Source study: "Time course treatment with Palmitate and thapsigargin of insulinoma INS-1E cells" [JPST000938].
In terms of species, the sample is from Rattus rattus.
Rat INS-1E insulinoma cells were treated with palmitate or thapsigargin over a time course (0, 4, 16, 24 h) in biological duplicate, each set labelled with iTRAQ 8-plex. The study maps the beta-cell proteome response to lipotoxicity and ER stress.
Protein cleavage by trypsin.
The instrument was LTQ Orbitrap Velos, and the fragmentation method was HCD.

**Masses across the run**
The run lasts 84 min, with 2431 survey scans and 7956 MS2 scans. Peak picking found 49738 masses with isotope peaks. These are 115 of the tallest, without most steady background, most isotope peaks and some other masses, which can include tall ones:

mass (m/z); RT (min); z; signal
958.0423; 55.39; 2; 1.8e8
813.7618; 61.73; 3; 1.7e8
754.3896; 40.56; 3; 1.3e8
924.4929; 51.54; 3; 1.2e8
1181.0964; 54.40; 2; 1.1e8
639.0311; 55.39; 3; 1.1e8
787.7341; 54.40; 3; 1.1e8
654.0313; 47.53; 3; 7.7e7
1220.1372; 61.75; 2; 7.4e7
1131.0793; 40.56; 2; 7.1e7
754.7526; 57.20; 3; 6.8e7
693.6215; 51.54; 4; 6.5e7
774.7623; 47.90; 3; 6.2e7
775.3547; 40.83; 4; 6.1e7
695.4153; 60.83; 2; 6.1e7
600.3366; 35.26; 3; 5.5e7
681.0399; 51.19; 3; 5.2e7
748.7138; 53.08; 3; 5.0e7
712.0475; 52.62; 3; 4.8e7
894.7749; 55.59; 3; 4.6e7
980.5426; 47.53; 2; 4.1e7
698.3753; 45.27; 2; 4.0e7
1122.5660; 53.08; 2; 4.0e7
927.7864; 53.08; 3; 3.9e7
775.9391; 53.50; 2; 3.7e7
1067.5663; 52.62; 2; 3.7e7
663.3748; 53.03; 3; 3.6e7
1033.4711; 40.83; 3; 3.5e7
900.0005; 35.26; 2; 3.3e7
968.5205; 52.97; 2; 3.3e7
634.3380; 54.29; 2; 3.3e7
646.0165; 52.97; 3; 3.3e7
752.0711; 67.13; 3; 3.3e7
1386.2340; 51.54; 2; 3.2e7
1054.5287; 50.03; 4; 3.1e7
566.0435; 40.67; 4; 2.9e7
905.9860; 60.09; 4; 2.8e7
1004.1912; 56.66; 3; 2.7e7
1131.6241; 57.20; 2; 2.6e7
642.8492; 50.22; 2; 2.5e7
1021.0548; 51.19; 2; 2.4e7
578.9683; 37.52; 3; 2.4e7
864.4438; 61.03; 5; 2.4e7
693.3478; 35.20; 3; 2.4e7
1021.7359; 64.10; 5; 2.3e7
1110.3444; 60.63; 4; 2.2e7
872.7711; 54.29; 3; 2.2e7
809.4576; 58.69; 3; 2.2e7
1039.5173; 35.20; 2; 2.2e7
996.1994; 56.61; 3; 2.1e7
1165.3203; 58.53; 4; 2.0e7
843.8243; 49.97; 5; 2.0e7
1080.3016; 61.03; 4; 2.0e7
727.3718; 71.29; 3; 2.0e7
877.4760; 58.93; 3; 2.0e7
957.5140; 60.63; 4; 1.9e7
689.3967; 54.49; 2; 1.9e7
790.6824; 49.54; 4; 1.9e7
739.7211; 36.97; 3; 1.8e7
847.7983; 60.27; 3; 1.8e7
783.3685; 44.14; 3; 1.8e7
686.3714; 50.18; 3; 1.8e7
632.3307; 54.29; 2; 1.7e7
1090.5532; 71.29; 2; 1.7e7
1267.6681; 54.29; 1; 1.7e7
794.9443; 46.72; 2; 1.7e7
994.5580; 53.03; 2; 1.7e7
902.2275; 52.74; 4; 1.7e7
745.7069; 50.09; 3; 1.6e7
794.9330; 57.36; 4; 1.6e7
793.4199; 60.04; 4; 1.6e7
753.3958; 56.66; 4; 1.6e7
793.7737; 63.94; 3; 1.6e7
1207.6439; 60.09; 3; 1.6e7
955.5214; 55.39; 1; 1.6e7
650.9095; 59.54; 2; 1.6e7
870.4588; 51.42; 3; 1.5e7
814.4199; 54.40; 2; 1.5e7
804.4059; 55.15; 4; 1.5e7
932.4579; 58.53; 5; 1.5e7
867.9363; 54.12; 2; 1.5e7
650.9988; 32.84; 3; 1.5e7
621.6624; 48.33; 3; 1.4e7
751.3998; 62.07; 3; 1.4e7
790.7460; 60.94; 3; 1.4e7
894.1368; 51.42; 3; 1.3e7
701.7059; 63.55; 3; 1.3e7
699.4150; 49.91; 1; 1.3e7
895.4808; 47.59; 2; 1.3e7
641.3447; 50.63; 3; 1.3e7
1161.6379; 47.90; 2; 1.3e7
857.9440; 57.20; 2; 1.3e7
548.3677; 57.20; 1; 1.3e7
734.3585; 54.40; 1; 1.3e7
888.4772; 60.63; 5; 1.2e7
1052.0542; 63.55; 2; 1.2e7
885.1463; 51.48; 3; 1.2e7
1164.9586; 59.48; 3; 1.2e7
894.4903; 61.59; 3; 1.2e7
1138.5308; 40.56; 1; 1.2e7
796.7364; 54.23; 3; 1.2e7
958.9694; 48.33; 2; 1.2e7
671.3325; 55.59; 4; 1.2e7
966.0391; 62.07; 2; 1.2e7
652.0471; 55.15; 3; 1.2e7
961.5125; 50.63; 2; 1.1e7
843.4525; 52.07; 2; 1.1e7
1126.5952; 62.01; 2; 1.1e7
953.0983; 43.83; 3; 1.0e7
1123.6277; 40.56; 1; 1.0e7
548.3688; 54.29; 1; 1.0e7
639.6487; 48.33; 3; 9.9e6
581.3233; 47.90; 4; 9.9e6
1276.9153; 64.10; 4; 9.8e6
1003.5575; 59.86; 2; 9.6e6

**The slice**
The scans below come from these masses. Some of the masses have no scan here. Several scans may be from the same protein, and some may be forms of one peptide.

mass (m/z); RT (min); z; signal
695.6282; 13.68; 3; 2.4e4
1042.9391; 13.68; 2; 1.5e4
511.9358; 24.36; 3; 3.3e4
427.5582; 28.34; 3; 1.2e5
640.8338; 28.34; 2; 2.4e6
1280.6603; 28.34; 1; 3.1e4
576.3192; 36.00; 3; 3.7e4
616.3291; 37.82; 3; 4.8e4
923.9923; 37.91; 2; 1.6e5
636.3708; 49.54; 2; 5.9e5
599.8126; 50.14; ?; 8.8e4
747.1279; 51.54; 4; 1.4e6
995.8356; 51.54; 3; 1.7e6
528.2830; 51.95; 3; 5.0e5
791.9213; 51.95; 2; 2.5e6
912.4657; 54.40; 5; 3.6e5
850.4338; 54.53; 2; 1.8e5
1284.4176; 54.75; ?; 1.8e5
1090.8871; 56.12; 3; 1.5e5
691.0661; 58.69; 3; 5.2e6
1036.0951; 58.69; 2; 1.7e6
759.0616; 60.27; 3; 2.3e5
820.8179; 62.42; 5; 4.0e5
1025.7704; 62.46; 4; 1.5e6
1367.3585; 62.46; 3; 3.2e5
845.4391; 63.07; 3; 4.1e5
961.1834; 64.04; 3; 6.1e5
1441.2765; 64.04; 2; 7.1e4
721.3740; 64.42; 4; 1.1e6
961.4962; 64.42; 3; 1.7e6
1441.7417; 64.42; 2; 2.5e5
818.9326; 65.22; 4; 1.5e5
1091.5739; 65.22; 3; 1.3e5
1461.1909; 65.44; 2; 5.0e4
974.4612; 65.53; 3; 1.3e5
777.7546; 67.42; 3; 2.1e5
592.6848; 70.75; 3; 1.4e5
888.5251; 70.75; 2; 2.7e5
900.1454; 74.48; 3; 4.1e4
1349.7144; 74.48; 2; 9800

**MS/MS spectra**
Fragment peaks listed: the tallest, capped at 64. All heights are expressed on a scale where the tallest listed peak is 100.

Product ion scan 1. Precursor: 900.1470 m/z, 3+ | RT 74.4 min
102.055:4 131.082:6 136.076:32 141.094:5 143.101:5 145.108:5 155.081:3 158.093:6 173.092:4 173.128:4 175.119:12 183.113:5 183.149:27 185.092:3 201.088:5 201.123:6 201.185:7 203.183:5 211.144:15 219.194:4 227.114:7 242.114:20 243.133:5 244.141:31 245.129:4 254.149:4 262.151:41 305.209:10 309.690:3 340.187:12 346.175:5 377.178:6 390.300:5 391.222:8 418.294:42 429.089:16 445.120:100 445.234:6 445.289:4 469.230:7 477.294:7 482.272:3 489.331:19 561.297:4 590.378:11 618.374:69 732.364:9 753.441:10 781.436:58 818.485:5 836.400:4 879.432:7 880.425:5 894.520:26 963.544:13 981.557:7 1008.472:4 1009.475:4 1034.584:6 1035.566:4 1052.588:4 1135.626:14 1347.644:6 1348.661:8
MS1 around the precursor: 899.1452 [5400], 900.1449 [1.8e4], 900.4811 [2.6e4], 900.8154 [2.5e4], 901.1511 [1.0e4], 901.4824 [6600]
Fragment annotation: 175.119 -> y1 +R; 262.151 -> y2 +S; 377.178 -> y3 +D; 561.297 -> y5 +AI; 732.364 -> y7 +GN; 879.432 -> y8 +F; 1008.472 -> y9 +E; 1347.644 -> y12 +PLE; 418.294 -> b1 +(+304.21)-I; 489.331 -> b2 +A; 618.374 -> b3 +E; 781.436 -> b4 +Y; 894.520 -> b5 +L; 981.557 -> b6 +S; 1052.588 -> b7 +A; 158.093 -> y1-NH3; 244.141 -> y2-H2O; 245.129 -> y2-NH3; 963.544 -> b6-H2O; 1034.584 -> b7-H2O; 1135.626 -> b8-H2O; 390.300 -> a1; 590.378 -> a3; 753.441 -> a4; 155.081 -> int. AT-H2O; 173.092 -> int. AT; 173.128 -> int. LS-CO; 183.113 -> int. LS-H2O; 183.149 -> int. PL-CO; 201.088 -> int. AE; 201.123 -> int. LS; 211.144 -> int. PL; 243.133 -> int. LE; 340.187 -> int. PLE; 469.230 -> int. PLEE; 102.055 -> Imm-E; 136.076 -> Imm-Y; 305.209 -> tag ion; 880.425 -> y8 M+1; 1009.475 -> y9 M+1; 1348.661 -> y12 M+1
Call: (+304.21)-IAEYLSATVVPLEEFGNAIDSR, 99%

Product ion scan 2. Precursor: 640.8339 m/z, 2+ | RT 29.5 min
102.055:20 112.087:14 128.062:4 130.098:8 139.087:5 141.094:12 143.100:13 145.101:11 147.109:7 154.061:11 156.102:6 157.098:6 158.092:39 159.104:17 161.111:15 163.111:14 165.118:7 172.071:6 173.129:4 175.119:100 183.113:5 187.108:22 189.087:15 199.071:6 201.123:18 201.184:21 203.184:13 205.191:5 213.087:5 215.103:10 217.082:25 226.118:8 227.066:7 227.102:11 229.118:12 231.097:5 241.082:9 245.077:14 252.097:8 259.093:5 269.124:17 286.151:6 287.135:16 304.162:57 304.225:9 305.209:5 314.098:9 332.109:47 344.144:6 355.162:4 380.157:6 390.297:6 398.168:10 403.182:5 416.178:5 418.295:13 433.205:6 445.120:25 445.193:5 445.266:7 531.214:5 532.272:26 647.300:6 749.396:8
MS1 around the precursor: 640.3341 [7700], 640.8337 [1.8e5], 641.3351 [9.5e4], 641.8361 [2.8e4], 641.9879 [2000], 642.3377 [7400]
Fragment annotation: 175.119 -> y1 +R; 304.162 -> y2 +E; 433.205 -> y3 +E; 532.272 -> y4 +V; 647.300 -> y5 +D; 418.295 -> b1 +(+304.21)-I; 749.396 -> b4 +SED; 158.092 -> y1-NH3; 286.151 -> y2-H2O; 287.135 -> y2-NH3; 416.178 -> y3-NH3; 314.098 -> int. SED-H2O; 332.109 -> int. SED; 344.144 -> int. EDV; 102.055 -> Imm-E; 112.087 -> Imm-R-NH3; 305.209 -> tag ion
Call: (+304.21)-ISEDVEER, 99%

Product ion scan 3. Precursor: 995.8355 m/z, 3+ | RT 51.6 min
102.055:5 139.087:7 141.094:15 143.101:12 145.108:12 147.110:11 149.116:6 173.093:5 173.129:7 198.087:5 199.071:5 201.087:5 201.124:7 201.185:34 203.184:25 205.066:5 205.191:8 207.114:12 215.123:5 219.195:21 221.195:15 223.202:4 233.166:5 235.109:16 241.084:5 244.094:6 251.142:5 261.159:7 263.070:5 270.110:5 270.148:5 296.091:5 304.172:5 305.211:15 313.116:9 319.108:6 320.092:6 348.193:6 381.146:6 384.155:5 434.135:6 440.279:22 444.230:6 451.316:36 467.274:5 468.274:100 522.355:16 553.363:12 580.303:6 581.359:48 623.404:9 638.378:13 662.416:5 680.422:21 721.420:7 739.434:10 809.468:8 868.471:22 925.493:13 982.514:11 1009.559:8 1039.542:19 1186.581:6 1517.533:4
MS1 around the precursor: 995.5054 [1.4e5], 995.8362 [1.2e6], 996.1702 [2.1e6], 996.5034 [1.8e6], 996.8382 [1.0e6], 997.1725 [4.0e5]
Fragment annotation: 451.316 -> y1 +K(+304.21); 522.355 -> y2 +A; 623.404 -> y3 +T; 680.422 -> y4 +G; 809.468 -> y5 +E; 1009.559 -> y7 +AE; 468.274 -> b1 +(+304.21)-Y; 581.359 -> b2 +I; 638.378 -> b3 +G; 739.434 -> b4 +T; 868.471 -> b5 +E; 925.493 -> b6 +G; 982.514 -> b7 +G; 1039.542 -> b8 +G; 1186.581 -> b9 +M(+15.99); 662.416 -> y4-H2O; 721.420 -> b4-H2O; 440.279 -> a1; 553.363 -> a2; 173.093 -> int. TA; 173.129 -> int. SI-CO; 201.087 -> int. AE; 201.124 -> int. SI; 205.066 -> int. GM(+15.99); 207.114 -> int. SF-CO; 233.166 -> int. FL-CO; 235.109 -> int. SF; 244.094 -> int. DQ; 261.159 -> int. FL; 263.070 -> int. M(+15.99)D; 319.108 -> int. GGGM(+15.99); 320.092 -> int. GM(+15.99)D; 348.193 -> int. ISF; 102.055 -> Imm-E; 305.211 -> tag ion
Call: (+304.21)-YIGTEGGGM(+15.99)DQSISFLAEEGTAK(+304.21), 99%

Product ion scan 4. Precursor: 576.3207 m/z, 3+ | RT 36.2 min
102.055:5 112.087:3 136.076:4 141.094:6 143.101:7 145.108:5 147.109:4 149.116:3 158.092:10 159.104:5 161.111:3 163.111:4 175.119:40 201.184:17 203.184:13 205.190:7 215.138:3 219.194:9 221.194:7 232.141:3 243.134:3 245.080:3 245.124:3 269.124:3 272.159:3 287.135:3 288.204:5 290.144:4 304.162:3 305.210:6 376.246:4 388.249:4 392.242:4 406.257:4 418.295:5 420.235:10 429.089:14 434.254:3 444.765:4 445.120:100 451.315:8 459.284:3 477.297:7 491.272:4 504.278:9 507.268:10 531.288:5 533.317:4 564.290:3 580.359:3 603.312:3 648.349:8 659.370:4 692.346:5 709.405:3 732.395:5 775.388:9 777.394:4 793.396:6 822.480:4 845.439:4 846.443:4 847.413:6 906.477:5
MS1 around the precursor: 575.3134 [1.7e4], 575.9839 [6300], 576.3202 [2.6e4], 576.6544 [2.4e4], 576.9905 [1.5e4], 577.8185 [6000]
Fragment annotation: 175.119 -> y1 +R; 692.346 -> y6; 392.242 -> b1 +(+304.21)-S; 388.249 -> b4++ +RLN; 444.765 -> b5++ +L; 158.092 -> y1-NH3; 245.124 -> y2-NH3; 287.135 -> y5-H2O++; 659.370 -> y11-H2O++; 112.087 -> Imm-R-NH3; 305.210 -> tag ion
Call: (+304.21)-SRLNLFTQSNSR, 75%; alternatively (+304.21)-EVERARTIYER as its M+1 isotope, 10%; alternatively something unlisted, 15%
Another sequence also explains some of the peaks.

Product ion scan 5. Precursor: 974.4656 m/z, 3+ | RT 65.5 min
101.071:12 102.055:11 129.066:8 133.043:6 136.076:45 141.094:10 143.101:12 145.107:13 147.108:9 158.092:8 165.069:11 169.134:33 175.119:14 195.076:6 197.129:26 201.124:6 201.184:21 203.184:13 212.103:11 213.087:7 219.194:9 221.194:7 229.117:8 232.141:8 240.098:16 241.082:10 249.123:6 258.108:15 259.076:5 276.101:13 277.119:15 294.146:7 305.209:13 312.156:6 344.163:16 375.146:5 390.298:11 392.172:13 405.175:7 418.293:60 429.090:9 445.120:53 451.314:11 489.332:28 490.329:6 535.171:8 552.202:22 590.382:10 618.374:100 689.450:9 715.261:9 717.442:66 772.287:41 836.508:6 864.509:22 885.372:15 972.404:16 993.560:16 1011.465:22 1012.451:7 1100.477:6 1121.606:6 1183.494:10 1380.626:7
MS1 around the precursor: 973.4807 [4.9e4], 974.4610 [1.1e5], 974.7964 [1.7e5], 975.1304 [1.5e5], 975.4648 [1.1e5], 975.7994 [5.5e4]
Fragment annotation: 175.119 -> y1 +R; 232.141 -> y2 +G; 392.172 -> y3 +C(+57.02); 552.202 -> y4 +C(+57.02); 715.261 -> y5 +Y; 772.287 -> y6 +G; 885.372 -> y7 +L; 972.404 -> y8 +S; 1100.477 -> y9 +Q; 418.293 -> b1 +(+304.21)-L; 489.332 -> b2 +A; 618.374 -> b3 +E; 717.442 -> b4 +V; 864.509 -> b5 +F; 993.560 -> b6 +E; 1121.606 -> b7 +Q; 158.092 -> y1-NH3; 375.146 -> y3-NH3; 535.171 -> y4-NH3; 1183.494 -> y10-CH4SO; 390.298 -> a1; 590.382 -> a3; 689.450 -> a4; 836.508 -> a5; 169.134 -> int. PV-CO; 197.129 -> int. PV; 201.124 -> int. SL; 213.087 -> int. DP; 229.117 -> int. EV; 240.098 -> int. EQ-H2O; 249.123 -> int. FE-CO; 258.108 -> int. EQ; 276.101 -> int. M(+15.99)Q; 277.119 -> int. FE; 312.156 -> int. DPV; 344.163 -> int. PVM(+15.99); 405.175 -> int. FEQ; 101.071 -> Imm-Q; 102.055 -> Imm-E; 133.043 -> Imm-C(cam); 136.076 -> Imm-Y; 305.209 -> tag ion; 490.329 -> b2 M+1
Call: (+304.21)-LAEVFEQEIDPVM(+15.99)QSLGYC(+57.02)C(+57.02)GR, 99%

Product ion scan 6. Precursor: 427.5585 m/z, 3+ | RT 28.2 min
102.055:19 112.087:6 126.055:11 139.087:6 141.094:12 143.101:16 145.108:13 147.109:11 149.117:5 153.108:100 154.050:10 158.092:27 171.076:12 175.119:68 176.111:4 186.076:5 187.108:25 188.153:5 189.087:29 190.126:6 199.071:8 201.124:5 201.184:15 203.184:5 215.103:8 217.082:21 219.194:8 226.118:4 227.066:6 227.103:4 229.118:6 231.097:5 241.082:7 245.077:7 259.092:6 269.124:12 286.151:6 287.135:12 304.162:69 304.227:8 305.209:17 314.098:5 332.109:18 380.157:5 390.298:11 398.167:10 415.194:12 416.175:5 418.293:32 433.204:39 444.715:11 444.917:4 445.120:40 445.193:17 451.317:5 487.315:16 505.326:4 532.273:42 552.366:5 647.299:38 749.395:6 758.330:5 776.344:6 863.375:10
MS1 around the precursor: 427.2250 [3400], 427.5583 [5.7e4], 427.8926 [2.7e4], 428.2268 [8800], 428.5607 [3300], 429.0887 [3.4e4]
The same neutral mass as scan 2, at another charge. The peaks in common include scan 2's b1, b4, y1, y2, y3, y4 and y5.
Fragment annotation: 175.119 -> y1 +R; 304.162 -> y2 +E; 433.204 -> y3 +E; 532.273 -> y4 +V; 647.299 -> y5 +D; 776.344 -> y6 +E; 863.375 -> y7 +S; 418.293 -> b1 +(+304.21)-I; 505.326 -> b2 +S; 749.395 -> b4 +ED; 158.092 -> y1-NH3; 286.151 -> y2-H2O; 287.135 -> y2-NH3; 415.194 -> y3-H2O; 416.175 -> y3-NH3; 758.330 -> y6-H2O; 487.315 -> b2-H2O; 390.298 -> a1; 187.108 -> int. DV-CO; 189.087 -> int. SE-CO; 199.071 -> int. SE-H2O; 201.124 -> int. VE-CO; 215.103 -> int. DV; 217.082 -> int. SE; 227.066 -> int. ED-H2O; 229.118 -> int. VE; 231.097 -> int. EE-CO; 241.082 -> int. EE-H2O; 245.077 -> int. ED; 259.092 -> int. EE; 314.098 -> int. SED-H2O; 332.109 -> int. SED; 102.055 -> Imm-E; 112.087 -> Imm-R-NH3; 305.209 -> tag ion
Call: (+304.21)-ISEDVEER, 99%

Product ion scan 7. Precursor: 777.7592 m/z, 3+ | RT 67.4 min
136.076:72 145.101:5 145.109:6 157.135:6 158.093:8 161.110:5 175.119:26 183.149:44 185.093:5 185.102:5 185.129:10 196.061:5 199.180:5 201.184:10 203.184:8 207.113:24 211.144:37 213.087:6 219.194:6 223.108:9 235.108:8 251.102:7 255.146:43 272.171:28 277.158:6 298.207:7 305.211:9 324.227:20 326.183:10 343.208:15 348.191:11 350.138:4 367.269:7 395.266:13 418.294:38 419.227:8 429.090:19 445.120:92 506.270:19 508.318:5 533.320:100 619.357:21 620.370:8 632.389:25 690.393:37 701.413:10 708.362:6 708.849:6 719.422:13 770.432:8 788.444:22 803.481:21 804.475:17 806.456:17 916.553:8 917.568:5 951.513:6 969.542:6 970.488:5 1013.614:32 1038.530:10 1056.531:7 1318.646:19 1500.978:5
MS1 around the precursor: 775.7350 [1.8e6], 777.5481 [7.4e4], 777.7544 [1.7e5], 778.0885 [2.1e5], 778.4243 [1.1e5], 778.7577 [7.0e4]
Fragment annotation: 175.119 -> y1 +R; 272.171 -> y2 +P; 343.208 -> y3 +A; 506.270 -> y4 +Y; 619.357 -> y5 +L; 690.393 -> y6 +A; 803.481 -> y7 +L; 916.553 -> y8 +L; 1013.614 -> y9 +P; 418.294 -> b1 +(+304.21)-L; 533.320 -> b2 +D; 632.389 -> b3 +V; 719.422 -> b4 +S; 806.456 -> b5 +S; 1318.646 -> b9; 158.093 -> y1-NH3; 255.146 -> y2-NH3; 326.183 -> y3-NH3; 701.413 -> b4-H2O; 788.444 -> b5-H2O; 951.513 -> b6-H2O; 1038.530 -> b7-H2O; 157.135 -> int. LA-CO; 183.149 -> int. PL-CO; 185.093 -> int. DP-CO; 185.129 -> int. LA; 207.113 -> int. SF-CO; 211.144 -> int. PL; 213.087 -> int. DP; 223.108 -> int. SY-CO; 235.108 -> int. SF; 251.102 -> int. SY; 277.158 -> int. LY; 298.207 -> int. LLA; 324.227 -> int. PLL; 348.191 -> int. ALY; 350.138 -> int. SFD; 395.266 -> int. PLLA; 419.227 -> int. ALYA; 136.076 -> Imm-Y; 305.211 -> tag ion; 620.370 -> y5 M+1; 804.475 -> y7 M+1; 917.568 -> y8 M+1
Call: (+304.21)-LDVSSYSFDPLLALYAPR, 90%

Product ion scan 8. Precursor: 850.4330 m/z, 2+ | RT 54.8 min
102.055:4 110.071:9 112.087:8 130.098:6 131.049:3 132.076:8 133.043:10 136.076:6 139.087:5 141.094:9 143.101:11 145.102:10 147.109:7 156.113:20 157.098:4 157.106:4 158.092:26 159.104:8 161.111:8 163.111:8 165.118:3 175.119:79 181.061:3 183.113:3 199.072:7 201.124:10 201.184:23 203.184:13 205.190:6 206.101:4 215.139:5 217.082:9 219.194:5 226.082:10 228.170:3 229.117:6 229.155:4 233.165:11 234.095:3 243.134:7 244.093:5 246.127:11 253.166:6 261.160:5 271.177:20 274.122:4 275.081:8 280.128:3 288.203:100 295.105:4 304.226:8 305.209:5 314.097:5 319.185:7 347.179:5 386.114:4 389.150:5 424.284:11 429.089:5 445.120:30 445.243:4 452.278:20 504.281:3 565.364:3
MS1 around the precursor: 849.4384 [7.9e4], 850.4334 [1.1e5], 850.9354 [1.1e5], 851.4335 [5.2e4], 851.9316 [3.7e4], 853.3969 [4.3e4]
Fragment annotation: 175.119 -> y1 +R; 288.203 -> y2 +L; 504.281 -> y4 +TD; 452.278 -> b1 +(+304.21)-F; 565.364 -> b2 +L; 157.106 -> y1-H2O; 158.092 -> y1-NH3; 271.177 -> y2-NH3; 424.284 -> a1; 389.150 -> int. C(+57.02)LD; 102.055 -> Imm-E; 112.087 -> Imm-R-NH3; 133.043 -> Imm-C(cam); 305.209 -> tag ion
Call: (+304.21)-FLENC(+57.02)LDTDLR, 99%

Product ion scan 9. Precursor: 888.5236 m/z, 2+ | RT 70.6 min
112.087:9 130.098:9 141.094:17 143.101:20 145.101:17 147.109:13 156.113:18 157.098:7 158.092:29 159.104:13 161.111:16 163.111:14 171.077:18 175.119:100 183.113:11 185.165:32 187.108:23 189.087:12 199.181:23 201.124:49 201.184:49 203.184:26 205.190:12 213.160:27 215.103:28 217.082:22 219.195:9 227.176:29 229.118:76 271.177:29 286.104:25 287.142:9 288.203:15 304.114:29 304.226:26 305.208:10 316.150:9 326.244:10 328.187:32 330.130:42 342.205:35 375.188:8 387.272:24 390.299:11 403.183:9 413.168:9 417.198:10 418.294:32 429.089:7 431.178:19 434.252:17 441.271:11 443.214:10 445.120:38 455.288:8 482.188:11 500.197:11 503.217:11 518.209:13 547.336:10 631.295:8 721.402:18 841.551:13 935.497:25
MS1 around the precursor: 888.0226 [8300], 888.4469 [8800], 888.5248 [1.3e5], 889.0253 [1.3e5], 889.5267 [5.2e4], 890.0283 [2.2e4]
Fragment annotation: 175.119 -> y1 +R; 288.203 -> y2 +L; 387.272 -> y3 +V; 841.551 -> y7; 418.294 -> b1 +(+304.21)-L; 721.402 -> b4 +STD; 935.497 -> b6 +VD; 158.092 -> y1-NH3; 271.177 -> y2-NH3; 390.299 -> a1; 286.104 -> int. STD-H2O; 304.114 -> int. STD; 316.150 -> int. TDV; 326.244 -> int. LIV; 328.187 -> int. VDL; 330.130 -> int. DVD; 342.205 -> int. DLI; 403.183 -> int. STDV; 431.178 -> int. TDVD; 441.271 -> int. VDLI; 443.214 -> int. DVDL; 455.288 -> int. LIVE; 112.087 -> Imm-R-NH3; 305.208 -> tag ion
Call: (+304.21)-LSTDVDLIVEVLR, 99%

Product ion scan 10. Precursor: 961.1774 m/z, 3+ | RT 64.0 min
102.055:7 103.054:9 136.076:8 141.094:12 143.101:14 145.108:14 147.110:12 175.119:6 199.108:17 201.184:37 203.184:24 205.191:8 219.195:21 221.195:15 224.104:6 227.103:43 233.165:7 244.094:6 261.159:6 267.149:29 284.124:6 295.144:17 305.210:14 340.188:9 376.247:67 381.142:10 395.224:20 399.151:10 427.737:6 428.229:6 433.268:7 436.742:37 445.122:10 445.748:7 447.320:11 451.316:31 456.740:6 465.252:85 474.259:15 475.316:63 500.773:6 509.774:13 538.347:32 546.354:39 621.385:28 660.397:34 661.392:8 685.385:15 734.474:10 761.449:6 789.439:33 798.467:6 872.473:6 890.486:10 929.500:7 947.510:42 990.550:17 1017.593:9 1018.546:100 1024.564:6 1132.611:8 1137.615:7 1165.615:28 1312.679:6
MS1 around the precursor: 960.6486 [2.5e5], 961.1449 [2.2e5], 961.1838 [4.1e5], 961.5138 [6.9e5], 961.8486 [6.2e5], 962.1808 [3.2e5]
Fragment annotation: 451.316 -> y1 +K(+304.21); 538.347 -> y2 +S; 685.385 -> y3 +M(+15.99); 798.467 -> y4 +I; 1024.564 -> y6 +PE; 376.247 -> b1 +(+304.21)-A; 475.316 -> b2 +V; 546.354 -> b3 +A; 660.397 -> b4 +N; 789.439 -> b5 +E; 890.486 -> b6 +T; 947.510 -> b7 +G; 1018.546 -> b8 +A; 1165.615 -> b9 +F; 1312.679 -> b10 +F; 621.385 -> y3-CH4SO; 734.474 -> y4-CH4SO; 1017.593 -> y7-CH4SO; 1132.611 -> y8-CH4SO; 872.473 -> b6-H2O; 929.500 -> b7-H2O; 447.320 -> a2; 761.449 -> a5; 990.550 -> a8; 1137.615 -> a9; 199.108 -> int. PE-CO; 227.103 -> int. PE; 233.165 -> int. FL-CO; 244.094 -> int. NE; 261.159 -> int. FL; 267.149 -> int. FF-CO; 284.124 -> int. GPE; 295.144 -> int. FF; 340.188 -> int. PEI; 399.151 -> int. N(+0.98)GPE; 102.055 -> Imm-E; 305.210 -> tag ion; 661.392 -> b4 M+1
Call: (+304.21)-AVANETGAFFFLIN(+0.98)GPEIM(+15.99)SK(+304.21), 85%; alternatively (+304.21)-AVANETGAFFFLINGPEIM(+15.99)SK(+304.21) as its M+1 isotope, 5%

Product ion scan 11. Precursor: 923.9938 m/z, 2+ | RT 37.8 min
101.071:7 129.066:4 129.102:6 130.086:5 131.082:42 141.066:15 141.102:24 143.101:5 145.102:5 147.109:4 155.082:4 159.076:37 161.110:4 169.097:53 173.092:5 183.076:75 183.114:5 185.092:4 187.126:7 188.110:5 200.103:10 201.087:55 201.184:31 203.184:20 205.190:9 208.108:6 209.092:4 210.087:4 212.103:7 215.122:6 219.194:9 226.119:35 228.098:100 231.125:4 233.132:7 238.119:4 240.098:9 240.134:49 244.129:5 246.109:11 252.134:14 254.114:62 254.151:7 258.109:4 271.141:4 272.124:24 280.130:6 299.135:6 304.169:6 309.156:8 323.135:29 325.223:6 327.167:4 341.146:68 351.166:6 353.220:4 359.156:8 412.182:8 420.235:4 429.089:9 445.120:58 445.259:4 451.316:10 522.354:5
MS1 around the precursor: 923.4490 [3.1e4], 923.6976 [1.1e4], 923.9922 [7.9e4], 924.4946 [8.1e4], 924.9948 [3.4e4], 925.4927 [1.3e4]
Fragment annotation: 451.316 -> y1 +K(+304.21); 522.354 -> y2 +A; 201.087 -> b2 +(+42.01)-AS; 272.124 -> b3 +A; 359.156 -> b4 +S; 183.076 -> b2-H2O; 254.114 -> b3-H2O; 341.146 -> b4-H2O; 412.182 -> b5-H2O; 173.092 -> a2; 244.129 -> a3; 228.098 -> int. SAS-H2O; 240.134 -> int. PAA; 246.109 -> int. SAS; 353.220 -> int. PAAL; 101.071 -> Imm-Q
Call: (+42.01)-ASASAQPAALSAEQAK(+304.21), 90%

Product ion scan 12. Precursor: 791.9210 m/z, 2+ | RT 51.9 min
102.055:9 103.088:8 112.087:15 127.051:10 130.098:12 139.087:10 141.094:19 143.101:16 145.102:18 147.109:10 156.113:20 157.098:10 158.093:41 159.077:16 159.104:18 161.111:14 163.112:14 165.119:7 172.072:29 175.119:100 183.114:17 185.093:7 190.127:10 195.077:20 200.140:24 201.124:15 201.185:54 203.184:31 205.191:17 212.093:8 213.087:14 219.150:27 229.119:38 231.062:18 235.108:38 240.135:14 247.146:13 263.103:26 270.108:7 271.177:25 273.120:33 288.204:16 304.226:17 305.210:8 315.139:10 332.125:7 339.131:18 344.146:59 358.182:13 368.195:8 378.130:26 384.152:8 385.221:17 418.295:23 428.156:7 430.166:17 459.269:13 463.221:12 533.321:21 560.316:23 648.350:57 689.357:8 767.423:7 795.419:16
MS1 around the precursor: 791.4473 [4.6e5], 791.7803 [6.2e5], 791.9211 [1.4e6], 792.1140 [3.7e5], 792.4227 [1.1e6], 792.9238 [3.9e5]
Fragment annotation: 175.119 -> y1 +R; 288.204 -> y2 +I; 459.269 -> y4 +GN; 560.316 -> y5 +T; 689.357 -> y6 +E; 418.295 -> b1 +(+304.21)-L; 533.321 -> b2 +D; 648.350 -> b3 +D; 795.419 -> b4 +F; 158.093 -> y1-NH3; 271.177 -> y2-NH3; 385.221 -> y3-NH3; 767.423 -> a4; 273.120 -> int. TGN; 378.130 -> int. DDF; 102.055 -> Imm-E; 112.087 -> Imm-R-NH3; 305.210 -> tag ion
Call: (+304.21)-LDDFVETGNIR, 99%

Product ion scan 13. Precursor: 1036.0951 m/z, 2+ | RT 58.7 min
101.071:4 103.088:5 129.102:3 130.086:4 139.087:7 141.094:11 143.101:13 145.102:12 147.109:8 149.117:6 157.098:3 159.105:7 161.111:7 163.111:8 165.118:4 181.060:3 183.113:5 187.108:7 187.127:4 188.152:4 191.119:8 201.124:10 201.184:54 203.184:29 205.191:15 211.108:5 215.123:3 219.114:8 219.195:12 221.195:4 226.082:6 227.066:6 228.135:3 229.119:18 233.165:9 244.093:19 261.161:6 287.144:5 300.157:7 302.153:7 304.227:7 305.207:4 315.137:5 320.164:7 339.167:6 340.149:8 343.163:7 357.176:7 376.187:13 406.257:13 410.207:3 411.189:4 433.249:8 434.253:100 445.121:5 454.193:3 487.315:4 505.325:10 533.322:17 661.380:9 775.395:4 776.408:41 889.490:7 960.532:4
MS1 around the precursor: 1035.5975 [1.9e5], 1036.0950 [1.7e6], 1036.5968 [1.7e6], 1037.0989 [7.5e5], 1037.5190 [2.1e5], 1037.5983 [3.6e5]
Fragment annotation: 434.253 -> b1 +(+304.21)-E; 533.322 -> b2 +V; 661.380 -> b3 +Q; 776.408 -> b4 +D; 889.490 -> b5 +L; 960.532 -> b6 +A; 406.257 -> a1; 505.325 -> a2; 300.157 -> int. DLA; 343.163 -> int. VQD; 357.176 -> int. QDL; 376.187 -> int. FLD; 101.071 -> Imm-Q; 305.207 -> tag ion
Call: (+304.21)-EVQDLAFLDVVSK(+304.21), 99%

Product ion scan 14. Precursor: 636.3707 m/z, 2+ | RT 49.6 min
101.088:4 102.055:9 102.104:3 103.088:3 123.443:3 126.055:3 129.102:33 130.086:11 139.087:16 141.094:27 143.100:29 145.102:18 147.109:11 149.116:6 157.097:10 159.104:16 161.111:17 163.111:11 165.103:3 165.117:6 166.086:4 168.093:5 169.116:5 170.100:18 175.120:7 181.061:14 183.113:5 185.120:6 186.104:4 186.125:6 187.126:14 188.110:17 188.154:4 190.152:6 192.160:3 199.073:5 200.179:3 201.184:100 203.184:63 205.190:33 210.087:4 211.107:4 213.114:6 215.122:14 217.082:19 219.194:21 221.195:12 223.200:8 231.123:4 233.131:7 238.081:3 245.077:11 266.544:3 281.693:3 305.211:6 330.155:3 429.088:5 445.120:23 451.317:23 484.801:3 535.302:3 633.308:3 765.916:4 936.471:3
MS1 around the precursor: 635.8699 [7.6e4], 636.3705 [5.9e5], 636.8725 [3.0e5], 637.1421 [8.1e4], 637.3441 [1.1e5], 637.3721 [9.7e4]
Fragment annotation: nothing assigned
Call: not identified

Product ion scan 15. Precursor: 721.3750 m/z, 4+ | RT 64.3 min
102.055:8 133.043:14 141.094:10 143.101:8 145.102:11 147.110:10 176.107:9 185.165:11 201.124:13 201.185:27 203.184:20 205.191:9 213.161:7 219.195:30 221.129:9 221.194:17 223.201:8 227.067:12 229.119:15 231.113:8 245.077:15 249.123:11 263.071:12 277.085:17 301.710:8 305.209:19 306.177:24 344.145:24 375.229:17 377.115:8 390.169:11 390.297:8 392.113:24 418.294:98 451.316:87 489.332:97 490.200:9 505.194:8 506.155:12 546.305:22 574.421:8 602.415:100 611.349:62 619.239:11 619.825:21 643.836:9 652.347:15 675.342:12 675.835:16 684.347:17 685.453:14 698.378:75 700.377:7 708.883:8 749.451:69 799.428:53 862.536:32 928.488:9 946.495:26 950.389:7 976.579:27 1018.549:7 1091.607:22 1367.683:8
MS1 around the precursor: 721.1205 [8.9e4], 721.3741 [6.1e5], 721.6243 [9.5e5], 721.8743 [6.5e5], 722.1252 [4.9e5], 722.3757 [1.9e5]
Fragment annotation: 451.316 -> y1 +K(+304.21); 611.349 -> y2 +C(+57.02); 306.177 -> y2++; 698.378 -> y3 +S; 799.428 -> y4 +T; 946.495 -> y5 +F; 418.294 -> b1 +(+304.21)-L; 489.332 -> b2 +A; 602.415 -> b3 +L; 749.451 -> b4 +M(+15.99); 862.536 -> b5 +L; 976.579 -> b6 +N; 1091.607 -> b7 +D; 1367.683 -> b9 +M(+15.99)E; 928.488 -> y5-H2O; 685.453 -> b4-CH4SO; 390.297 -> a1; 574.421 -> a3; 185.165 -> int. LV-CO; 201.124 -> int. VE-CO; 213.161 -> int. LV; 221.129 -> int. FT-CO; 227.067 -> int. ED-H2O; 229.119 -> int. VE; 231.113 -> int. FT-H2O; 245.077 -> int. ED; 249.123 -> int. FT; 263.071 -> int. DM(+15.99); 277.085 -> int. M(+15.99)E; 344.145 -> int. VED; 377.115 -> int. NDM(+15.99); 390.169 -> int. M(+15.99)EL; 392.113 -> int. DM(+15.99)E; 490.200 -> int. M(+15.99)LND; 505.194 -> int. DM(+15.99)EL; 506.155 -> int. NDM(+15.99)E; 102.055 -> Imm-E; 133.043 -> Imm-C(cam); 305.209 -> tag ion
Call: (+304.21)-LALM(+15.99)LNDM(+15.99)ELVEDIFTSC(+57.02)K(+304.21), 99%

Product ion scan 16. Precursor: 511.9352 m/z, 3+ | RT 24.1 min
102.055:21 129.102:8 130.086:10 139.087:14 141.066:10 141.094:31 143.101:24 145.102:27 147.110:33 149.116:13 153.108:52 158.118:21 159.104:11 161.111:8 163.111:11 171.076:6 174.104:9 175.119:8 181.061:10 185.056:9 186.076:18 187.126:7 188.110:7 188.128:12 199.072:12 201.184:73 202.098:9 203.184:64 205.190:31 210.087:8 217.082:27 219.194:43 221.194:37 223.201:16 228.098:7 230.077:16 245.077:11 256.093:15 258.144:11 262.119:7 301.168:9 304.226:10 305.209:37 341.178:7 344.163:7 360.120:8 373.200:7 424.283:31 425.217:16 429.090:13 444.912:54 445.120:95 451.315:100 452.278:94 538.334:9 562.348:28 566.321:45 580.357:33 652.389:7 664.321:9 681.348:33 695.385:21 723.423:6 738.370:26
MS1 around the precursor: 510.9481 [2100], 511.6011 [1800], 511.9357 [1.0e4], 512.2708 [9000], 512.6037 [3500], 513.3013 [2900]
Fragment annotation: nothing assigned
Call: no reliable match

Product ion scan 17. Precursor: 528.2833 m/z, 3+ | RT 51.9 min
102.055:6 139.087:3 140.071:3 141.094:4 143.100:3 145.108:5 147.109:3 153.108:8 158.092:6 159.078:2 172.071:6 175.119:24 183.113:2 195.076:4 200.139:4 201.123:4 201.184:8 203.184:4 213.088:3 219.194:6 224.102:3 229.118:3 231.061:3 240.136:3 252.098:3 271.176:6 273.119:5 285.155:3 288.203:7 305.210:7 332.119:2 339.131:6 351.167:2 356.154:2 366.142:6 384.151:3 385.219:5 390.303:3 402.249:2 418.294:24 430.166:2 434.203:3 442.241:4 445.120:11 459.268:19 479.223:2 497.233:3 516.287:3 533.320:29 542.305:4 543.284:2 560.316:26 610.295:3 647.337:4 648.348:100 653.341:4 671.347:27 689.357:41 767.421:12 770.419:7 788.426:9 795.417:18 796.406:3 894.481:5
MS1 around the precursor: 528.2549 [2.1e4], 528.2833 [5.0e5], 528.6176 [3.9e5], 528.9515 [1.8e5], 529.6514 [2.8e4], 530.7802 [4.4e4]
Same neutral mass as scan 12, in a different charge state and at about the same time. Recurring here: scan 12's b2, b3, b4, y1, y2, y4, y5 and y6.
Fragment annotation: 175.119 -> y1 +R; 288.203 -> y2 +I; 402.249 -> y3 +N; 459.268 -> y4 +G; 560.316 -> y5 +T; 689.357 -> y6 +E; 788.426 -> y7 +V; 418.294 -> b1 +(+304.21)-L; 533.320 -> b2 +D; 648.348 -> b3 +D; 795.417 -> b4 +F; 894.481 -> b5 +V; 158.092 -> y1-NH3; 271.176 -> y2-NH3; 385.219 -> y3-NH3; 442.241 -> y4-NH3; 542.305 -> y5-H2O; 543.284 -> y5-NH3; 671.347 -> y6-H2O; 770.419 -> y7-H2O; 390.303 -> a1; 767.421 -> a4; 159.078 -> int. TG; 172.071 -> int. GN; 201.123 -> int. VE-CO; 229.118 -> int. VE; 231.061 -> int. DD; 273.119 -> int. TGN; 285.155 -> int. GNI; 102.055 -> Imm-E; 305.210 -> tag ion; 796.406 -> b4 M+1
Call: (+304.21)-LDDFVETGNIR, 99%

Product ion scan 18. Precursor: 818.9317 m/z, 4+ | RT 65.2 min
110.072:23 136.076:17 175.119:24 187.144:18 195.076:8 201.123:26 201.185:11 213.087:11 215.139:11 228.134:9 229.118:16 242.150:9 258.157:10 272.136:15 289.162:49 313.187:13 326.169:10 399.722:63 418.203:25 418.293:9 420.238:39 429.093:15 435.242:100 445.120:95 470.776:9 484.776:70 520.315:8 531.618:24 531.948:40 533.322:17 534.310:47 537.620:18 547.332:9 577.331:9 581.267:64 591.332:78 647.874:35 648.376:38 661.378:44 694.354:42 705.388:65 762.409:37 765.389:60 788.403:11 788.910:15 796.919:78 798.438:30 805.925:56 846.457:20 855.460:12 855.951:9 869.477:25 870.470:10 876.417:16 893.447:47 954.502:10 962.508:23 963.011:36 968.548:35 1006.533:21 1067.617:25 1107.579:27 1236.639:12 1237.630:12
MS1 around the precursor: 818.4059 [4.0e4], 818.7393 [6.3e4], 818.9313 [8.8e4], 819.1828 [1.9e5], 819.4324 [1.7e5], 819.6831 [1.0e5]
Fragment annotation: 175.119 -> y1 +R; 289.162 -> y2 +N; 418.203 -> y3 +E; 581.267 -> y4 +Y; 694.354 -> y5 +L; 765.389 -> y6 +A; 893.447 -> y7 +Q; 1006.533 -> y8 +L; 1107.579 -> y9 +T; 420.238 -> b1 +(+304.21)-D; 533.322 -> b2 +I; 661.378 -> b3 +Q; 798.438 -> b4 +H; 399.722 -> b4++; 869.477 -> b5 +A; 435.242 -> b5++; 968.548 -> b6 +V; 484.776 -> b6++; 1067.617 -> b7 +V; 534.310 -> b7++; 591.332 -> b8++ +N; 647.874 -> b9++ +L; 705.388 -> b10++ +D; 762.409 -> b11++ +N; 805.925 -> b12++ +S; 855.460 -> b13++ +V; 962.508 -> b15++ +VD; 272.136 -> y2-NH3; 876.417 -> y7-NH3; 796.919 -> b12-H2O++; 846.457 -> b13-H2O++; 187.144 -> int. TL-CO; 201.123 -> int. LD-CO; 215.139 -> int. TL; 228.134 -> int. NL; 229.118 -> int. LD; 242.150 -> int. IQ; 313.187 -> int. VVN; 110.072 -> Imm-H; 136.076 -> Imm-Y; 648.376 -> b9++ M+1; 855.951 -> b13++ M+1; 870.470 -> b5 M+1; 963.011 -> b15++ M+1
Call: (+304.21)-DIQHAVVNLDNSVVDLETLQALYENR, 99%

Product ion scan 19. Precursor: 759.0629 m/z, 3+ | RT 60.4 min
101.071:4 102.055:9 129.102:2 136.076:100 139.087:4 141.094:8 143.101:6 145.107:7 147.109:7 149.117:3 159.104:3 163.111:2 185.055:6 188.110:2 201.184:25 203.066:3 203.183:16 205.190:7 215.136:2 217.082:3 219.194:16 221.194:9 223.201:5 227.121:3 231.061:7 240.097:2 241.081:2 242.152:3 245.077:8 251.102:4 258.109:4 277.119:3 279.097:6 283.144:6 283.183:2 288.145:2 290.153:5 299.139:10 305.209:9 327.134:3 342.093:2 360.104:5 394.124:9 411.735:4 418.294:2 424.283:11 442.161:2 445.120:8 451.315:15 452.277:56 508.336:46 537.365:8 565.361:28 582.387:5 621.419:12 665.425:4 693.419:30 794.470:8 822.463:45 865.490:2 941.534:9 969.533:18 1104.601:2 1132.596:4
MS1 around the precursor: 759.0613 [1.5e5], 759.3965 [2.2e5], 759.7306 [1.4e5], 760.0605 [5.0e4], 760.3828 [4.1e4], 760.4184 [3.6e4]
Fragment annotation: 451.315 -> y1 +K(+304.21); 508.336 -> y2 +G; 621.419 -> y3 +L; 865.490 -> y5 +DE; 452.277 -> b1 +(+304.21)-F; 565.361 -> b2 +L; 693.419 -> b3 +Q; 822.463 -> b4 +E; 969.533 -> b5 +F; 1132.596 -> b6 +Y; 424.283 -> a1; 537.365 -> a2; 665.425 -> a3; 794.470 -> a4; 941.534 -> a5; 1104.601 -> a6; 203.066 -> int. DD-CO; 217.082 -> int. DE-CO; 231.061 -> int. DD; 240.097 -> int. QE-H2O; 242.152 -> int. LQ; 245.077 -> int. DE; 251.102 -> int. YD-CO; 258.109 -> int. QE; 277.119 -> int. EF; 279.097 -> int. YD; 299.139 -> int. YY-CO; 327.134 -> int. YY; 342.093 -> int. DDE-H2O; 360.104 -> int. DDE; 394.124 -> int. YDD; 442.161 -> int. YYD; 101.071 -> Imm-Q; 102.055 -> Imm-E; 136.076 -> Imm-Y; 305.209 -> tag ion
Call: (+304.21)-FLQEFYYDDELGK(+304.21), 99%

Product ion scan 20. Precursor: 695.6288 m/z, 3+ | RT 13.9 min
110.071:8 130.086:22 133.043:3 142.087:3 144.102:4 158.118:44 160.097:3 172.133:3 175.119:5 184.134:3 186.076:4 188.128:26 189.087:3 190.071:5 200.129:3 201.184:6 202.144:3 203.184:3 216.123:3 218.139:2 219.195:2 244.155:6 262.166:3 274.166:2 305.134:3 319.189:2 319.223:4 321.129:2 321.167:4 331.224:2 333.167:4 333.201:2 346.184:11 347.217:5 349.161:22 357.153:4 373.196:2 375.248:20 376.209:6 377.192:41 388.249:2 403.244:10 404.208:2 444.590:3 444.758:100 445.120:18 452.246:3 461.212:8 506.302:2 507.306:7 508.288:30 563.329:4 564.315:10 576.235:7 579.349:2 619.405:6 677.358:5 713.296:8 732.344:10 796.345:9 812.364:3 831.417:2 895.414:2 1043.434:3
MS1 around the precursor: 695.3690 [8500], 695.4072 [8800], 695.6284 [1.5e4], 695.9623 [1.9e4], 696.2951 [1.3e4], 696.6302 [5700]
Fragment annotation: 175.119 -> y1 +R; 346.184 -> y3 +NG; 461.212 -> y4 +D; 576.235 -> y5 +D; 713.296 -> y6 +H; 357.153 -> y6++; 812.364 -> y7 +V; 1043.434 -> y9 +AC(+57.02); 452.246 -> b1 +(+304.21)-M(+15.99); 796.345 -> b5; 895.414 -> b6 +V; 732.344 -> b5-CH4SO; 831.417 -> b6-CH4SO; 110.071 -> Imm-H; 133.043 -> Imm-C(cam)
Call: (+304.21)-M(+15.99)GGDDVM(+15.99)AC(+57.02)VHDDNGR, 90%

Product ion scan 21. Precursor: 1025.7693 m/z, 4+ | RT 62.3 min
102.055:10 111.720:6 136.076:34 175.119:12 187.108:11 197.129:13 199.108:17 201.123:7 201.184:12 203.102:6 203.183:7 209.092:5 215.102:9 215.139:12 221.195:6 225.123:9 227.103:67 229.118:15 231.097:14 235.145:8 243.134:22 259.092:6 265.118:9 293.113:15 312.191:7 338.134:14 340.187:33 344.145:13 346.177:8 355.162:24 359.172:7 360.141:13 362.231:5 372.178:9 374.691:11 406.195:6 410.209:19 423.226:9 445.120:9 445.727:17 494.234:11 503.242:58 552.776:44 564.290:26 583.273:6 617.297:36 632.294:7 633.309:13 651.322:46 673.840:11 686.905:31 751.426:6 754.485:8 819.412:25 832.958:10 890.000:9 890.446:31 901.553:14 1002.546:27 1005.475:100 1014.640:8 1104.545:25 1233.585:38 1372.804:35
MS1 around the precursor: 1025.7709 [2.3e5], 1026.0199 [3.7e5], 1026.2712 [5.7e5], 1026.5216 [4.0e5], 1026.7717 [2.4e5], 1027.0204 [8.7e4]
Fragment annotation: 175.119 -> y1 +R; 754.485 -> y3 +FK(+304.21); 901.553 -> y4 +F; 1014.640 -> y5 +I; 1372.804 -> y8 +PNF; 686.905 -> y8++; 751.426 -> y9++ +E; 832.958 -> y10++ +Y; 1002.546 -> y13++ +PEI; 362.231 -> b1 +(+304.21)-G; 564.290 -> b3 +SD; 651.322 -> b4 +S; 819.412 -> b6 +PA; 890.446 -> b7 +A; 1005.475 -> b8 +D; 1104.545 -> b9 +V; 1233.585 -> b10 +E; 633.309 -> b4-H2O; 187.108 -> int. DV-CO; 199.108 -> int. EP-CO; 201.123 -> int. VT; 203.102 -> int. TE-CO; 209.092 -> int. EP-H2O; 215.102 -> int. DV; 215.139 -> int. EI-CO; 225.123 -> int. EI-H2O; 227.103 -> int. EP; 229.118 -> int. VE; 231.097 -> int. TE; 243.134 -> int. EI; 259.092 -> int. EE; 265.118 -> int. EY-CO; 293.113 -> int. EY; 340.187 -> int. PEI; 344.145 -> int. DVE; 355.162 -> int. PAAD; 359.172 -> int. PNF; 360.141 -> int. TEE; 372.178 -> int. EIE; 406.195 -> int. IEY; 503.242 -> int. PEIY; 583.273 -> int. PAADVE; 632.294 -> int. PEIYE; 102.055 -> Imm-E; 136.076 -> Imm-Y
Call: (+304.21)-GSDSPAADVEIEYVTEEPEIYEPNFIFFK(+304.21)R, 99%

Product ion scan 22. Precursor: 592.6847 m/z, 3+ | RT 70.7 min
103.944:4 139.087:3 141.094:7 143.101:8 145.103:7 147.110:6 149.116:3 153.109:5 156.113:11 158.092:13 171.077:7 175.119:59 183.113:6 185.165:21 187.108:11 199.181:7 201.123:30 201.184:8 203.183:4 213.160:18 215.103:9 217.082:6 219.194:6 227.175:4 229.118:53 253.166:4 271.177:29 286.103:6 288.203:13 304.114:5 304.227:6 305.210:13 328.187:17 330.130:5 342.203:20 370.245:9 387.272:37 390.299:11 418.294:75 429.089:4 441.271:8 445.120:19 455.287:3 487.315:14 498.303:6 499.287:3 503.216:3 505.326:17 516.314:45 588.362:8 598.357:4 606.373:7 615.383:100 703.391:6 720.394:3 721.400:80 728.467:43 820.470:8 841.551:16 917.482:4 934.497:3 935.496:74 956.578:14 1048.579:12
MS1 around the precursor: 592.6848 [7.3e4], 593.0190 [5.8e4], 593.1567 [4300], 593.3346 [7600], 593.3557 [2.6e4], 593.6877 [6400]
Same neutral mass as scan 9, in a different charge state and at about the same time. Shared peaks include scan 9's b1, b4, b6, y1, y2, y3 and y7.
Fragment annotation: 175.119 -> y1 +R; 288.203 -> y2 +L; 387.272 -> y3 +V; 516.314 -> y4 +E; 615.383 -> y5 +V; 728.467 -> y6 +I; 841.551 -> y7 +L; 956.578 -> y8 +D; 418.294 -> b1 +(+304.21)-L; 505.326 -> b2 +S; 606.373 -> b3 +T; 721.400 -> b4 +D; 820.470 -> b5 +V; 935.496 -> b6 +D; 1048.579 -> b7 +L; 158.092 -> y1-NH3; 271.177 -> y2-NH3; 370.245 -> y3-NH3; 498.303 -> y4-H2O; 499.287 -> y4-NH3; 598.357 -> y5-NH3; 487.315 -> b2-H2O; 588.362 -> b3-H2O; 703.391 -> b4-H2O; 917.482 -> b6-H2O; 390.299 -> a1; 185.165 -> int. IV-CO; 187.108 -> int. DV-CO; 199.181 -> int. LI-CO; 201.123 -> int. DL-CO; 213.160 -> int. IV; 215.103 -> int. DV; 217.082 -> int. TD; 227.175 -> int. LI; 229.118 -> int. DL; 286.103 -> int. STD-H2O; 304.114 -> int. STD; 328.187 -> int. VDL; 330.130 -> int. DVD; 342.203 -> int. DLI; 441.271 -> int. VDLI; 455.287 -> int. LIVE; 305.210 -> tag ion
Call: (+304.21)-LSTDVDLIVEVLR, 99%

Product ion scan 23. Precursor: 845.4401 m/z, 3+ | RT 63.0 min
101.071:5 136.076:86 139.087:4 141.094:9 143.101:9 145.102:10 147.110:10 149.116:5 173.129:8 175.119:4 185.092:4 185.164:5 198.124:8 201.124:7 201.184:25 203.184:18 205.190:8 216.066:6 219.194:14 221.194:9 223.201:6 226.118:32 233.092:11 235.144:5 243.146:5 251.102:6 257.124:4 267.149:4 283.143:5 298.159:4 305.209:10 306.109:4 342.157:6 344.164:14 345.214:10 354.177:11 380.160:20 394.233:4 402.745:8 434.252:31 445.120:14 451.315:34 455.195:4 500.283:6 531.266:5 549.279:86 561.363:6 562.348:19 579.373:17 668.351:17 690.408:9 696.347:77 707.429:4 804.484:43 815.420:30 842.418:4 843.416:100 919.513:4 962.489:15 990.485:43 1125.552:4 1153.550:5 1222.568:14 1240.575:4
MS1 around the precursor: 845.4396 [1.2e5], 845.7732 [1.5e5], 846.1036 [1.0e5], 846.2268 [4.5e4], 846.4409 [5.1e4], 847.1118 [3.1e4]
Fragment annotation: 451.315 -> y1 +K(+304.21); 579.373 -> y2 +Q; 707.429 -> y3 +Q; 804.484 -> y4 +P; 402.745 -> y4++; 919.513 -> y5 +D; 434.252 -> b1 +(+304.21)-E; 549.279 -> b2 +D; 696.347 -> b3 +F; 843.416 -> b4 +F; 990.485 -> b5 +F; 1153.550 -> b6 +Y; 1240.575 -> b7 +S; 561.363 -> y2-H2O; 562.348 -> y2-NH3; 690.408 -> y3-NH3; 394.233 -> y4-NH3++; 531.266 -> b2-H2O; 1222.568 -> b7-H2O; 668.351 -> a3; 815.420 -> a4; 962.489 -> a5; 1125.552 -> a6; 173.129 -> int. SL-CO; 198.124 -> int. PQ-CO; 201.124 -> int. SL; 226.118 -> int. PQ; 233.092 -> int. YS-H2O; 251.102 -> int. YS; 257.124 -> int. QQ; 354.177 -> int. PQQ; 101.071 -> Imm-Q; 136.076 -> Imm-Y; 305.209 -> tag ion
Call: (+304.21)-EDFFFYSLVYDPQQK(+304.21), 99%

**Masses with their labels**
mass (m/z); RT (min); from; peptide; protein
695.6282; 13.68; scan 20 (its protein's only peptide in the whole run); (+304.21)-M(+15.99)GGDDVM(+15.99)AC(+57.02)VHDDNGR; Frrs1l (rests on one peptide)
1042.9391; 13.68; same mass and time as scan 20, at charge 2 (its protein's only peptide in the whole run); (+304.21)-M(+15.99)GGDDVM(+15.99)AC(+57.02)VHDDNGR; Frrs1l (rests on one peptide)
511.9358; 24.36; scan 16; unlabelled; -
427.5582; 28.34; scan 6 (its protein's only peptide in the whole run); (+304.21)-ISEDVEER; Mfap1a (rests on one peptide)
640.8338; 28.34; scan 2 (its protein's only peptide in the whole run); (+304.21)-ISEDVEER; Mfap1a (rests on one peptide)
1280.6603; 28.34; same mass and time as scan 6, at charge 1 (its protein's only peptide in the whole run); (+304.21)-ISEDVEER; Mfap1a (rests on one peptide)
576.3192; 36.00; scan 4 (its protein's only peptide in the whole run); (+304.21)-SRLNLFTQSNSR (uncertain); Trpc3, if the peptide is right (rests on one peptide)
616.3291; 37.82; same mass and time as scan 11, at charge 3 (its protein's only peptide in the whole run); (+42.01)-ASASAQPAALSAEQAK(+304.21); Grcc10 (rests on one peptide)
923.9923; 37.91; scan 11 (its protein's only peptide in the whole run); (+42.01)-ASASAQPAALSAEQAK(+304.21); Grcc10 (rests on one peptide)
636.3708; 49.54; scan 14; unlabelled; -
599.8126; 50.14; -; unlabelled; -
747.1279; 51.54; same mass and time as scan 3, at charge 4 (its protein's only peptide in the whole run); (+304.21)-YIGTEGGGM(+15.99)DQSISFLAEEGTAK(+304.21); Galk2 (rests on one peptide)
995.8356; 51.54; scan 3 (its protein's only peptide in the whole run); (+304.21)-YIGTEGGGM(+15.99)DQSISFLAEEGTAK(+304.21); Galk2 (rests on one peptide)
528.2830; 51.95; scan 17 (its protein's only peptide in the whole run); (+304.21)-LDDFVETGNIR; Scarb2 (rests on one peptide)
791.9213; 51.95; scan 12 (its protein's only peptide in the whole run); (+304.21)-LDDFVETGNIR; Scarb2 (rests on one peptide)
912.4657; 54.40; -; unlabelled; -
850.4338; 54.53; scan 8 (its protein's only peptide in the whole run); (+304.21)-FLENC(+57.02)LDTDLR; Foxred2 (rests on one peptide)
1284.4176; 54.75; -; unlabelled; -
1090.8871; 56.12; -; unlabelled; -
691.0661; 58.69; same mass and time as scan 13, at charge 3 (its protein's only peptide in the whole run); (+304.21)-EVQDLAFLDVVSK(+304.21); Rap1gds1 (rests on one peptide)
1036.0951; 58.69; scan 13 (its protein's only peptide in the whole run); (+304.21)-EVQDLAFLDVVSK(+304.21); Rap1gds1 (rests on one peptide)
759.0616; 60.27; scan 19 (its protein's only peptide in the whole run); (+304.21)-FLQEFYYDDELGK(+304.21); Mcm7 (rests on one peptide)
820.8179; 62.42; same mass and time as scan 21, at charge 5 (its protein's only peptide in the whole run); (+304.21)-GSDSPAADVEIEYVTEEPEIYEPNFIFFK(+304.21)R; Sf3b2 (rests on one peptide)
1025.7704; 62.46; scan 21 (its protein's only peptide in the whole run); (+304.21)-GSDSPAADVEIEYVTEEPEIYEPNFIFFK(+304.21)R; Sf3b2 (rests on one peptide)
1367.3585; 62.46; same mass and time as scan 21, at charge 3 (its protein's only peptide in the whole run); (+304.21)-GSDSPAADVEIEYVTEEPEIYEPNFIFFK(+304.21)R; Sf3b2 (rests on one peptide)
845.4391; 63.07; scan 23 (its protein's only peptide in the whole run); (+304.21)-EDFFFYSLVYDPQQK(+304.21); Mta1 (rests on one peptide)
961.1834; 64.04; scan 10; (+304.21)-AVANETGAFFFLIN(+0.98)GPEIM(+15.99)SK(+304.21) (modification uncertain); Vcp
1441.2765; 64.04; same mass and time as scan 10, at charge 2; (+304.21)-AVANETGAFFFLIN(+0.98)GPEIM(+15.99)SK(+304.21) (modification uncertain); Vcp
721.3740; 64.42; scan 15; (+304.21)-LALM(+15.99)LNDM(+15.99)ELVEDIFTSC(+57.02)K(+304.21); Psmd2
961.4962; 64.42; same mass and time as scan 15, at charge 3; (+304.21)-LALM(+15.99)LNDM(+15.99)ELVEDIFTSC(+57.02)K(+304.21); Psmd2
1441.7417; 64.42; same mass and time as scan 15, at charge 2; (+304.21)-LALM(+15.99)LNDM(+15.99)ELVEDIFTSC(+57.02)K(+304.21); Psmd2
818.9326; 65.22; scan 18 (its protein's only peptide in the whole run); (+304.21)-DIQHAVVNLDNSVVDLETLQALYENR; Fmn2 (rests on one peptide)
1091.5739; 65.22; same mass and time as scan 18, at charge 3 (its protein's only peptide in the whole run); (+304.21)-DIQHAVVNLDNSVVDLETLQALYENR; Fmn2 (rests on one peptide)
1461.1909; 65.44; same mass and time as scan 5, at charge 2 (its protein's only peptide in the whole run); (+304.21)-LAEVFEQEIDPVM(+15.99)QSLGYC(+57.02)C(+57.02)GR; Crebbp (rests on one peptide)
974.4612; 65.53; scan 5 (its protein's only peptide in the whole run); (+304.21)-LAEVFEQEIDPVM(+15.99)QSLGYC(+57.02)C(+57.02)GR; Crebbp (rests on one peptide)
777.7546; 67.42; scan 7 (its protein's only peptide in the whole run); (+304.21)-LDVSSYSFDPLLALYAPR; Lsm11 (rests on one peptide)
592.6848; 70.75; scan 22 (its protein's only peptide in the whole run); (+304.21)-LSTDVDLIVEVLR; Larp4b (rests on one peptide)
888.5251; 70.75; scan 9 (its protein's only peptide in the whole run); (+304.21)-LSTDVDLIVEVLR; Larp4b (rests on one peptide)
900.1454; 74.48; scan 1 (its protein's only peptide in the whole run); (+304.21)-IAEYLSATVVPLEEFGNAIDSR; Mtbp (rests on one peptide)
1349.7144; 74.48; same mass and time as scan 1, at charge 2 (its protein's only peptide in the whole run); (+304.21)-IAEYLSATVVPLEEFGNAIDSR; Mtbp (rests on one peptide)